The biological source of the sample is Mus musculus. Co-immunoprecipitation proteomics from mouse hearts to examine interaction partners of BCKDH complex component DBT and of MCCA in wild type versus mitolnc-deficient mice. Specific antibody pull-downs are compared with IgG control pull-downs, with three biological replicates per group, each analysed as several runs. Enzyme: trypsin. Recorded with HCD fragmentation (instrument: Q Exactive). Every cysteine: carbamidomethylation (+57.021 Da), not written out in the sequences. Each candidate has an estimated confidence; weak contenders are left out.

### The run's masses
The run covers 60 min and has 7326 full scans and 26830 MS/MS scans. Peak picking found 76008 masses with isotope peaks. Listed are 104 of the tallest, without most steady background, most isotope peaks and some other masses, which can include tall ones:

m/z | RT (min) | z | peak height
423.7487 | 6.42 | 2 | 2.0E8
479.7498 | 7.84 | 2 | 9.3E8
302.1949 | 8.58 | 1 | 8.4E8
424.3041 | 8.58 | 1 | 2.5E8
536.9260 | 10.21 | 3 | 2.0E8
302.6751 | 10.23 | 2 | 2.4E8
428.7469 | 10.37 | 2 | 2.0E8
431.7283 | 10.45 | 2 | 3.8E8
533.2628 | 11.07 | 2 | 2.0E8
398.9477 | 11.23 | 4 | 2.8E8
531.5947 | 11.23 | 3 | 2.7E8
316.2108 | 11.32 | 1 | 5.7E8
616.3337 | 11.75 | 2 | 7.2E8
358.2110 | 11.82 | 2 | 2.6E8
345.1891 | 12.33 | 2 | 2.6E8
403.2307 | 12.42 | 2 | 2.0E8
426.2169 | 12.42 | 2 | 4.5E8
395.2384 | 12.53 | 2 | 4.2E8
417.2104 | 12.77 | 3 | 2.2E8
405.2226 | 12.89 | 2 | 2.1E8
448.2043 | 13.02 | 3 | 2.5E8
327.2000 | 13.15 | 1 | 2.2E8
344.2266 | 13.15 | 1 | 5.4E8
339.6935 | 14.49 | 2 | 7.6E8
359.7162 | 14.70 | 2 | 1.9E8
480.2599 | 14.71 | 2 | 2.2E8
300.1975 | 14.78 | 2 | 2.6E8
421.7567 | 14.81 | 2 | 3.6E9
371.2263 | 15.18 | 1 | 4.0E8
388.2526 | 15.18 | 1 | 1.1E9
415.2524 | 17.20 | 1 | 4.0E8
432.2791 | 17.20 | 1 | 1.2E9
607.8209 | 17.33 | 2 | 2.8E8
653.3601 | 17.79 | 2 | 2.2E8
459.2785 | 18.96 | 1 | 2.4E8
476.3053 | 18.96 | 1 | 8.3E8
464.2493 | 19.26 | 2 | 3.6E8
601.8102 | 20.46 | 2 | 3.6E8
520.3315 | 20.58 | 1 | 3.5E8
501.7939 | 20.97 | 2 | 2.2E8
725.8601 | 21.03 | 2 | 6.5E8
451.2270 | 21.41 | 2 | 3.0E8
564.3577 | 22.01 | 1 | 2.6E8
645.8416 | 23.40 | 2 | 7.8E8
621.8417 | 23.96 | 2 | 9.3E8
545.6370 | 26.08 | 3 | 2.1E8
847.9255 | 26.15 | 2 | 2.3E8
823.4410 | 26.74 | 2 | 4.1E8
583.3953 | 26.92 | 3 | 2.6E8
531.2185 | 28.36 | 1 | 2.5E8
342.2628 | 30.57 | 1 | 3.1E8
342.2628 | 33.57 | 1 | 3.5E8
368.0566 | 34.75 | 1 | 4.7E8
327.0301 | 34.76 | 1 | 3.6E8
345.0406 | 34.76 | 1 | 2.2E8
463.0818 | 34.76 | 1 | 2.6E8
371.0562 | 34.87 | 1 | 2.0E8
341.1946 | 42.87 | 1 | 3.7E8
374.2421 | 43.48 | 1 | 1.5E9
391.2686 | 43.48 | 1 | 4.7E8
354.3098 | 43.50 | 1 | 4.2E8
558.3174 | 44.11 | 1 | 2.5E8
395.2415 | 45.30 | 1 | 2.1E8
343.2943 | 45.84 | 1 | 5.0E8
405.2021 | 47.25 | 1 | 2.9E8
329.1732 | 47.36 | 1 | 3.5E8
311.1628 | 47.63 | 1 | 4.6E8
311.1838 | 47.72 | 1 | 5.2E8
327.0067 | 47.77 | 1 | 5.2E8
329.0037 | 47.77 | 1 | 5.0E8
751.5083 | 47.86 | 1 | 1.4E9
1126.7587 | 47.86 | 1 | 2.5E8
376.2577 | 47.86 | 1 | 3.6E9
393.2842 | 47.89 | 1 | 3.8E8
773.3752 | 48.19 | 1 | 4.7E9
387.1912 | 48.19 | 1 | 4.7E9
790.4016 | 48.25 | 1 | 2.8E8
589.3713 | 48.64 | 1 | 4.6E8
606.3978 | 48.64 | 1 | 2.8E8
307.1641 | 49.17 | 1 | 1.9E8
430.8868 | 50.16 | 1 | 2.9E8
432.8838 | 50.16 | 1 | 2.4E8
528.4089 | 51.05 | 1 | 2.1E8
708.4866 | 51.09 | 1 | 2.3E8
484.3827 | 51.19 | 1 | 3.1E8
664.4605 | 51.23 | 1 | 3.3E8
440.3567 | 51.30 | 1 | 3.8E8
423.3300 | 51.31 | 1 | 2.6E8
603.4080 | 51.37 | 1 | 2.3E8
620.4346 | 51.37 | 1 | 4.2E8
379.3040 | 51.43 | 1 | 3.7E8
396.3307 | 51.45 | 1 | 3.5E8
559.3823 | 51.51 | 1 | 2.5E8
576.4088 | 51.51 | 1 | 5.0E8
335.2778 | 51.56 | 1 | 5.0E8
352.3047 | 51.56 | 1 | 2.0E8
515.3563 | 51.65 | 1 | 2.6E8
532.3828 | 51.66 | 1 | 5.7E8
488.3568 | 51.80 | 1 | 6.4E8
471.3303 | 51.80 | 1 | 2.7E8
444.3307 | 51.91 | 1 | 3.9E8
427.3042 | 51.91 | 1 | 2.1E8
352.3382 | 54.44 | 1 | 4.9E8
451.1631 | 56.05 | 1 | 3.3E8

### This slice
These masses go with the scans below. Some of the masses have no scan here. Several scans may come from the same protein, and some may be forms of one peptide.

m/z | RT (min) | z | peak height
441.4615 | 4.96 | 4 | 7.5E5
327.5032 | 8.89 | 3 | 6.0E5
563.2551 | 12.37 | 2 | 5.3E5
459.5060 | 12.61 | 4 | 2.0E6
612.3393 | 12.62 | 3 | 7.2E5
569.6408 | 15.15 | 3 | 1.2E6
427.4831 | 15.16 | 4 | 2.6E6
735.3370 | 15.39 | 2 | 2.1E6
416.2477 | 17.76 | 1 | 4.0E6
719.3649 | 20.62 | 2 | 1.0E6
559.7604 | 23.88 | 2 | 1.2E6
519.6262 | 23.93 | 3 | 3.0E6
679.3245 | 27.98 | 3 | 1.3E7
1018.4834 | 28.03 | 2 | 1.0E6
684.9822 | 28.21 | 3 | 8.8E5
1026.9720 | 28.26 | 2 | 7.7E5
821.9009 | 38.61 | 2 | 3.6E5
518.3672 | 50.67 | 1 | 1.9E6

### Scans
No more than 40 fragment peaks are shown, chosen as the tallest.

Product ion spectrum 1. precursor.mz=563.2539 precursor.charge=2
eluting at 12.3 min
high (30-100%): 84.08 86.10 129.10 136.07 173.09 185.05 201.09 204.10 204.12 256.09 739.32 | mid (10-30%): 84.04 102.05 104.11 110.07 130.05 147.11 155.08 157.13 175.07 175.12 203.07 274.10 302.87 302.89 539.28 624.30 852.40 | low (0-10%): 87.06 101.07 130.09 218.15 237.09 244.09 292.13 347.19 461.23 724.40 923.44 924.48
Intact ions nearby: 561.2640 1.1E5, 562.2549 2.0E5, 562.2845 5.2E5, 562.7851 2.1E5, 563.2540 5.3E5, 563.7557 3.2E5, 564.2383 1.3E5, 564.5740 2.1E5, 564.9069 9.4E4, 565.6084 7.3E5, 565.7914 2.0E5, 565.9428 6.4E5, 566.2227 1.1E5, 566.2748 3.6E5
Leading candidate: DSALDYNEAK (99%)
Annotated peaks: imm(E-H2O) = 84.04; imm(K-NH3) = 84.08; imm(L/I) = 86.10; imm(N) = 87.06; imm(E) = 102.05; y1-H2O = 129.10; y1-NH3 = 130.09; imm(Y) = 136.07; y1 = 147.11; int. EA-CO = 173.09; a2 = 175.07; b2-H2O = 185.05; int. EA = 201.09; b2 = 203.07; y2 = 218.15; int. NE = 244.09; b3-H2O = 256.09; b3 = 274.10; y3 = 347.19; y4 = 461.23; y5 = 624.30; y6 = 739.32; y7 = 852.40; y8 = 923.44

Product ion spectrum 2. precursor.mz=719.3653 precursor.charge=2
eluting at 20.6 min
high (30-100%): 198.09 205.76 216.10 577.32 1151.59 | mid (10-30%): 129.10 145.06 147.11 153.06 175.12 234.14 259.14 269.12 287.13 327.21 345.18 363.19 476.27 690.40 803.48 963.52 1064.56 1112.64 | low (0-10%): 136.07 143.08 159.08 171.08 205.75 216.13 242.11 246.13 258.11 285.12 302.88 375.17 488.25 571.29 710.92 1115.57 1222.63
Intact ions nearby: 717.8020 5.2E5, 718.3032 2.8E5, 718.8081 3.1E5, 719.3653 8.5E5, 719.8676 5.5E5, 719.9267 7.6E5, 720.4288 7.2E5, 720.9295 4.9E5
Leading candidate: GSAASTCILTIESK (99%)
Annotated peaks: y1-H2O = 129.10; int. AA = 143.08; b2 = 145.06; y1 = 147.11; int. SA = 159.08; b3-H2O = 198.09; b3 = 216.10; y2-H2O = 216.13; y2 = 234.14; a4 = 259.14; b4-H2O = 269.12; b4 = 287.13; y3-H2O = 345.18; y3 = 363.19; int. TCI = 375.17; y4 = 476.27; int. TCIL = 488.25; y5 = 577.32; y6 = 690.40; y7 = 803.48; y8 = 963.52; y9 = 1064.56; y10 = 1151.59; y11 = 1222.63

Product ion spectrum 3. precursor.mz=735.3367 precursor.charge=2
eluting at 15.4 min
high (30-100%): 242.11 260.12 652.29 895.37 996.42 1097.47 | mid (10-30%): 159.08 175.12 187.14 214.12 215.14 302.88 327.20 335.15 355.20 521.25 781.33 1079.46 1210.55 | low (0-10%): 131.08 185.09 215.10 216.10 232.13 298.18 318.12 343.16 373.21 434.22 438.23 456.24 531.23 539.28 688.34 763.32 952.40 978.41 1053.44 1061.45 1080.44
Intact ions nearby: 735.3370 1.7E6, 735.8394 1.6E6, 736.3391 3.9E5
Leading candidate: TGTLTTNQ[Deamidated]MSVCR (95%)
Annotated peaks: a2 = 131.08; b2 = 159.08; y1 = 175.12; int. TL-CO = 187.14; int. TL = 215.14; int. TN = 216.10; a3 = 232.13; b3-H2O = 242.11; b3 = 260.12; y2-NH3 = 318.12; y2 = 335.15; b4-H2O = 355.20; b4 = 373.21; y3 = 434.22; b5-H2O = 456.24; y4 = 521.25; y5 = 652.29; y6-H2O = 763.32; y6 = 781.33; y7 = 895.37; y8-H2O = 978.41; y8 = 996.42; y9-H2O = 1079.46; y9-NH3 = 1080.44; y9 = 1097.47; y10 = 1210.55

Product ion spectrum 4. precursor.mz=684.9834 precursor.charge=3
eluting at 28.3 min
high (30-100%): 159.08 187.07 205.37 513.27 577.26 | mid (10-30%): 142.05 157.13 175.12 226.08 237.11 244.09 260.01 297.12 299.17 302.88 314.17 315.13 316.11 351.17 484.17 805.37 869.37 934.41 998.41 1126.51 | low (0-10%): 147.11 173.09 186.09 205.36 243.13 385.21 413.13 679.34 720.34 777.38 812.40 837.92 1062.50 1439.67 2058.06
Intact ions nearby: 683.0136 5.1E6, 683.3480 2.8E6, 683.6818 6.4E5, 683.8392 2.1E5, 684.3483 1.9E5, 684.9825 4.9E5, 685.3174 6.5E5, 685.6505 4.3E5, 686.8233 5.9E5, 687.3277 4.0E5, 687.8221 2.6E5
Leading candidate: NAEN[Deamidated]AIEALKEYEPEM[Oxidation]GK (75%) / N[Deamidated]AENAIEALKEYEPEM[Oxidation]GK (20%)
Annotated peaks (best match): y1 = 147.11; b2 = 186.09; b3-H2O = 297.12; int. AIE = 314.17; b3 = 315.13; int. AEN[Deamidated] = 316.11; y3 = 351.17; int. AIEA = 385.21; b4-NH3 = 413.13; b5-NH3 = 484.17; y5-CH4SO = 513.27; y5 = 577.26; y12²⁺ = 720.34; y7-CH4SO = 805.37; y14²⁺ = 812.40; y7 = 869.37; y8-CH4SO = 934.41; y8 = 998.41; y9-CH4SO = 1062.50; y9 = 1126.51; y12 = 1439.67

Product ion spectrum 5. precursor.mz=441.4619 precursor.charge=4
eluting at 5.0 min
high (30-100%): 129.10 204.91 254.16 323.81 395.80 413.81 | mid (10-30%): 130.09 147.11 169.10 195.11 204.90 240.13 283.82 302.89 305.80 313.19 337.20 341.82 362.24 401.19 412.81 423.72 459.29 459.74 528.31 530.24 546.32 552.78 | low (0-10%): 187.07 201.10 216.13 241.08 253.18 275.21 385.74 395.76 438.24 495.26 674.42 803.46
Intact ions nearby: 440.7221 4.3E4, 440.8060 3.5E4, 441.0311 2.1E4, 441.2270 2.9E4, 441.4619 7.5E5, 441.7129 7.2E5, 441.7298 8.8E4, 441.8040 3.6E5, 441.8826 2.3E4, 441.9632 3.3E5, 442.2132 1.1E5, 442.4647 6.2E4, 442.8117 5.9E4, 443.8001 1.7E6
Leading candidate: RPM[Oxidation]EEDGEEKSPSKK (99%)
Annotated peaks: y1-H2O = 129.10; y1-NH3 = 130.09; y1 = 147.11; b3²⁺ = 201.10; b2 = 254.16; y2 = 275.21; int. KSP = 313.19; b3-CH4SO = 337.20; y3 = 362.24; b3 = 401.19; y4 = 459.29; y9²⁺ = 495.26; y5-H2O = 528.31; b4 = 530.24; y5 = 546.32; y10²⁺ = 552.78; y6 = 674.42; y7 = 803.46

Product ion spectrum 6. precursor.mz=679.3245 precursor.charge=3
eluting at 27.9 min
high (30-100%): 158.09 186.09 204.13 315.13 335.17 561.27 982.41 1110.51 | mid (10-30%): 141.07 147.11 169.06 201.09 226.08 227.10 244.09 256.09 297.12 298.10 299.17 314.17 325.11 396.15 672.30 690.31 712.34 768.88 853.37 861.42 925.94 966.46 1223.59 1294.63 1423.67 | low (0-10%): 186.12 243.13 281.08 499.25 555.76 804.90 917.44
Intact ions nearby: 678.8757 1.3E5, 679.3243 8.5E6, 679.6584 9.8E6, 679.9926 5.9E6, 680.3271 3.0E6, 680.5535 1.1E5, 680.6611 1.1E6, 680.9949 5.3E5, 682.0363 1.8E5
Leading candidate: NAENAIEALKEYEPEMGK (99%)
Annotated peaks: y1 = 147.11; a2 = 158.09; b2-NH3 = 169.06; b2 = 186.09; y2-H2O = 186.12; int. AE = 201.09; y2 = 204.13; int. EN-H2O = 226.08; int. EP = 227.10; int. IE = 243.13; int. EN = 244.09; b3-H2O = 297.12; b3-NH3 = 298.10; int. NAI = 299.17; int. AIE = 314.17; b3 = 315.13; y3 = 335.17; y9²⁺ = 555.76; y5 = 561.27; y6-H2O = 672.30; y6 = 690.31; y12²⁺ = 712.34; y13²⁺ = 768.88; y7 = 853.37; y15²⁺ = 861.42; y16-NH3²⁺ = 917.44; y16²⁺ = 925.94; y8 = 982.41; y9 = 1110.51; y10 = 1223.59; y11 = 1294.63; y12 = 1423.67

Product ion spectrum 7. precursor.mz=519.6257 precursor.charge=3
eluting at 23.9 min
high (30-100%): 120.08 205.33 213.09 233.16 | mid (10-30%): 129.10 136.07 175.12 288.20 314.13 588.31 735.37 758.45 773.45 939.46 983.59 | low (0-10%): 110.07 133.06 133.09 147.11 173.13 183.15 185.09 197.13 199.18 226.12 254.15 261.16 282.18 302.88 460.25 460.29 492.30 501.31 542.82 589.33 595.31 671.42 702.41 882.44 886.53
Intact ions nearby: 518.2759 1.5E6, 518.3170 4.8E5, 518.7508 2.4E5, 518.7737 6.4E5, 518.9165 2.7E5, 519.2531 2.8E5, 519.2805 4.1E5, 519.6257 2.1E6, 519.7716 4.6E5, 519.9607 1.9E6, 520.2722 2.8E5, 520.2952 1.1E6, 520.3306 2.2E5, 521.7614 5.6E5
Leading candidate: LFPDTPLALEANKK (99%)
Annotated peaks: imm(F) = 120.08; y1-H2O = 129.10; y1 = 147.11; int. PD-CO = 185.09; int. PD = 213.09; a2 = 233.16; b2 = 261.16; int. PLA = 282.18; int. PDT = 314.13; y4 = 460.29; y9²⁺ = 492.30; y10²⁺ = 542.82; y5 = 589.33; int. PDTPLA = 595.31; y6 = 702.41; y7 = 773.45; y8 = 886.53; y9 = 983.59

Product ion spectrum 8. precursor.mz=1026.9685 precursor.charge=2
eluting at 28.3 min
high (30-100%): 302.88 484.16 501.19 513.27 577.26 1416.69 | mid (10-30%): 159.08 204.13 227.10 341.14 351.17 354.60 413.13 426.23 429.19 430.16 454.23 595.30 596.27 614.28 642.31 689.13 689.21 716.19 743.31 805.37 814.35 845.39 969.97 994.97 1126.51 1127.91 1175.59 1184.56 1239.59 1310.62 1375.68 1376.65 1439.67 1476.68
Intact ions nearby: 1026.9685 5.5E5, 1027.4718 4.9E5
Leading candidate: N[Deamidated]AENAIEALKEYEPEM[Oxidation]GK (60%) / NAEN[Deamidated]AIEALKEYEPEM[Oxidation]GK (40%)
Annotated peaks (best match): a2 = 159.08; y2 = 204.13; int. EP = 227.10; y3 = 351.17; b4-NH3 = 413.13; b4 = 430.16; b5-NH3 = 484.16; b5 = 501.19; y5-CH4SO = 513.27; y5 = 577.26; b6-H2O = 596.27; b6 = 614.28; y6-CH4SO = 642.31; b7 = 743.31; y7-CH4SO = 805.37; b8 = 814.35; prec-CH4SO²⁺ = 994.97; y9 = 1126.51; y10-CH4SO = 1175.59; b11 = 1184.56; y10 = 1239.59; y11 = 1310.62; y12 = 1439.67; b13 = 1476.68

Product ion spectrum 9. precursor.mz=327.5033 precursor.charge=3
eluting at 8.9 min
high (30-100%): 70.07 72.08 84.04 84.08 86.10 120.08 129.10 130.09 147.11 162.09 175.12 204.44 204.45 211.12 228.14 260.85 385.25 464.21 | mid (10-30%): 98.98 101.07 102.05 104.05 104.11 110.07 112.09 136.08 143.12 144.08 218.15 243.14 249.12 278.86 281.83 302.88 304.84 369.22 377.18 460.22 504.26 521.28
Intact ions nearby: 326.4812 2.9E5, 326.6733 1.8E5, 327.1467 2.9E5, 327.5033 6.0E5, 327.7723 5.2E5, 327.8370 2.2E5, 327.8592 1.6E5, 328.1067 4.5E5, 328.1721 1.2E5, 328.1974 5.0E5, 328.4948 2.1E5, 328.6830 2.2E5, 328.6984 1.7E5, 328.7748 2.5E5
Leading candidate: ARFEQMAK (98%)
Annotated peaks: imm(E-H2O) = 84.04; imm(K-NH3) = 84.08; imm(Q) = 101.07; imm(E) = 102.05; imm(M) = 104.05; imm(R-NH3) = 112.09; imm(F) = 120.08; y1-H2O = 129.10; y1-NH3 = 130.09; y1 = 147.11; b2-NH3 = 211.12; y2 = 218.15; b2 = 228.14; y6²⁺ = 377.18; y4-NH3 = 460.22; b4 = 504.26

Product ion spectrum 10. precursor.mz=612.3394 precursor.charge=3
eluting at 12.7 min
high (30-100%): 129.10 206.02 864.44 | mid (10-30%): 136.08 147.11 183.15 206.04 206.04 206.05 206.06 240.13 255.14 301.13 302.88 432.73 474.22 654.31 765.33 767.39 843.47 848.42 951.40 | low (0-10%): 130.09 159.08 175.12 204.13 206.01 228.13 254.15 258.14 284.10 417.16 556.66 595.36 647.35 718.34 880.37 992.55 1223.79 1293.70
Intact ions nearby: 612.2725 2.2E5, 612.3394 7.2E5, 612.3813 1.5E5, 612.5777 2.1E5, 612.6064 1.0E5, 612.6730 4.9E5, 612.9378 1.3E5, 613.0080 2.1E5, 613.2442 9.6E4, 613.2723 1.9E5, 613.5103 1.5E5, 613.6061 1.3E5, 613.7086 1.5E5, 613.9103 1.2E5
Leading candidate: KIYHTSIKPLEQSYK (90%)
Annotated peaks: y1-H2O = 129.10; y1-NH3 = 130.09; imm(Y) = 136.08; y1 = 147.11; y7²⁺ = 432.73; y11²⁺ = 647.35; y5 = 654.31; int. PLEQSY = 718.34; y6 = 767.39; b7 = 843.47; y7 = 864.44; y8 = 992.55; y11 = 1293.70
Another precursor seems to contribute: GTIADYQPDDK, 2+, precursor 611.78. Ions: b2 = 159.08; y4 = 474.22; y6 = 765.33; y7 = 880.37; y8 = 951.40

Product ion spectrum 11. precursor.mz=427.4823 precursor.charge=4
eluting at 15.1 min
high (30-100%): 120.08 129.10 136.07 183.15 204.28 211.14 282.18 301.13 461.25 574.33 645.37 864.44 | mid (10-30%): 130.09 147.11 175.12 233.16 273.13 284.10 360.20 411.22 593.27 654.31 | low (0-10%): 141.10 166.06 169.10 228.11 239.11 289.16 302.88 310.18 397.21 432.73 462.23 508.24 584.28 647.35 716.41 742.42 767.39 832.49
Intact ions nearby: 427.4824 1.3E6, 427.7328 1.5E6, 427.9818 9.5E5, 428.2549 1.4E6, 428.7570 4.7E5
Against scan 10, this peptide measures about 128.10 Da lighter. The peaks in common include that scan's y1, y5, y6, y7, y7²⁺ and y11²⁺.
Leading candidate: IYHTSIKPLEQSYK (99%)
Annotated peaks: y1-H2O = 129.10; y1-NH3 = 130.09; imm(Y) = 136.07; y1 = 147.11; y2 = 310.18; y3 = 397.21; y7²⁺ = 432.73; y4-NH3 = 508.24; b5-H2O = 584.28; y11²⁺ = 647.35; y5 = 654.31; y6 = 767.39; y7 = 864.44

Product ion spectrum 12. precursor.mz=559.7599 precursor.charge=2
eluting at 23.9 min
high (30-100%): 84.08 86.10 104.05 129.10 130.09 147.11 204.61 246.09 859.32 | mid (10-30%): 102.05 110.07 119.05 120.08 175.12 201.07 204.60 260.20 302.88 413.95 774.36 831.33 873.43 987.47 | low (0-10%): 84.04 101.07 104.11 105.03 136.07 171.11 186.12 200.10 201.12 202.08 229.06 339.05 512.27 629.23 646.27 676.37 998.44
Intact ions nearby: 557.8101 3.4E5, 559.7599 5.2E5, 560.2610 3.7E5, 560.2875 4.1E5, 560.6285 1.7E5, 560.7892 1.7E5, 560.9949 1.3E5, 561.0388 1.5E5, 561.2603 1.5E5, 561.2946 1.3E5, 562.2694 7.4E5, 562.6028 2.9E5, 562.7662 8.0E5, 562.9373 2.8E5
Leading candidate: MNVFDTELK with a sodium ion in place of a proton (+21.982 Da) (unlocalised) (90%)
Annotated peaks: imm(E-H2O) = 84.04; imm(K-NH3) = 84.08; imm(L/I) = 86.10; imm(E) = 102.05; imm(M) = 104.05; imm(F) = 120.08; y1-H2O = 129.10; y1-NH3 = 130.09; y1 = 147.11; b2-NH3 = 229.06; b2 = 246.09; y2 = 260.20; b5 = 629.23; y6 = 774.36; a7 = 831.33; b7 = 859.32; y7 = 873.43; y8 = 987.47

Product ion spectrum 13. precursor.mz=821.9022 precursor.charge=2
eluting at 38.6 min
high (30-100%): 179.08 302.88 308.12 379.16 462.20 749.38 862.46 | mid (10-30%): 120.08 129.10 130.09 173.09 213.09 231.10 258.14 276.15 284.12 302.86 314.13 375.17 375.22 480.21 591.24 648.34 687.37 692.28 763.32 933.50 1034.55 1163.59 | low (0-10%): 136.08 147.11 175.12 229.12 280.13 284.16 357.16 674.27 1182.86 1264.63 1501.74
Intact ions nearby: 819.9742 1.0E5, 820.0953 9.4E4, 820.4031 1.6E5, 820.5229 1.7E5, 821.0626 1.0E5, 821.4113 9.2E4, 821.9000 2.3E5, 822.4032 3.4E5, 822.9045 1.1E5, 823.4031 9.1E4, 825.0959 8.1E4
Leading candidate: VGEATETALTCLVEK with a sodium ion in place of a proton (+21.982 Da) (unlocalised) (90%)
Annotated peaks: a2 = 129.10; y1-NH3 = 130.09; y1 = 147.11; int. AT = 173.09; int. TE-H2O = 213.09; int. VE = 229.12; int. TE = 231.10; y2-H2O = 258.14; y2 = 276.15; a3 = 280.13; b3 = 308.12; int. LTC-H2O = 357.16; int. LTC = 375.17; y3 = 375.22; b4 = 379.16; b5-H2O = 462.20; b5 = 480.21; b6-H2O = 591.24; y5 = 648.34; b7-H2O = 692.28; y6 = 749.38; b8-H2O = 763.32; y7 = 862.46; y8 = 933.50; y9 = 1034.55; y10 = 1163.59; y11 = 1264.63

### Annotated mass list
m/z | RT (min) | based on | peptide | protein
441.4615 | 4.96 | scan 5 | RPM[Oxidation]EEDGEEKSPSKK | Ilf3
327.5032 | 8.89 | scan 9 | ARFEQMAK | Nexn
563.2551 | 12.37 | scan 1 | DSALDYNEAK | Atp2a2 (or a close relative)
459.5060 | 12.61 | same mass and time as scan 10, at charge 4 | KIYHTSIKPLEQSYK | Srl
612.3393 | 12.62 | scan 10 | KIYHTSIKPLEQSYK | Srl
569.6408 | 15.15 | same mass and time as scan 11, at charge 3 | IYHTSIKPLEQSYK | Srl
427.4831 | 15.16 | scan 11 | IYHTSIKPLEQSYK | Srl
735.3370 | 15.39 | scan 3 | TGTLTTNQ[Deamidated]MSVCR | Atp2a2 (or a close relative)
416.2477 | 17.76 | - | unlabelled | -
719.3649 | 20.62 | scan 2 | GSAASTCILTIESK | a variant or close relative of Nexn
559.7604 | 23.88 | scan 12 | MNVFDTELK, carrying a sodium ion in place of a proton (+21.982 Da) at an undetermined site | Atp2a2
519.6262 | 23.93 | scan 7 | LFPDTPLALEANKK | Ilf3
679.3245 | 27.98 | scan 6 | NAENAIEALKEYEPEMGK | Atp2a2 (or a close relative)
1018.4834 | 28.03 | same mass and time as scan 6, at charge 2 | NAENAIEALKEYEPEMGK | Atp2a2 (or a close relative)
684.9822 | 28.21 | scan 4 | NAEN[Deamidated]AIEALKEYEPEM[Oxidation]GK (site uncertain) | Atp2a2 (or a close relative)
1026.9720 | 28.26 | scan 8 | N[Deamidated]AENAIEALKEYEPEM[Oxidation]GK (site uncertain) | Atp2a2 (or a close relative)
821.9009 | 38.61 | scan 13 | VGEATETALTCLVEK with a sodium ion in place of a proton (+21.982 Da); the site is not settled | Atp2a2 (or a close relative)
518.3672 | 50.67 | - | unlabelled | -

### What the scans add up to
- Scans 1, 3, 4, 6, 8, 12 and 13: 5 peptides of Sarcoplasmic/endoplasmic reticulum calcium ATPase 2 (Atp2a2, O55143). These scans cover residues 111-128, 353-365, 422-431 and 437-460 of its 1044 residues. 4 of the peptides could also come from a close relative.
- Scans 2 and 9: 2 peptides of Nexilin (Nexn, Q7TPW1) or of its close relatives.
- Scans 5 and 7: 2 peptides of Interleukin enhancer-binding factor 3 (Ilf3, Q9Z1X4). These scans cover residues 372-386 and 588-601 of its 898 residues.
- Scans 10 and 11: 2 peptides of Sarcalumenin (Srl, Q7TQ48). These scans cover residues 61-75 of its 472 residues.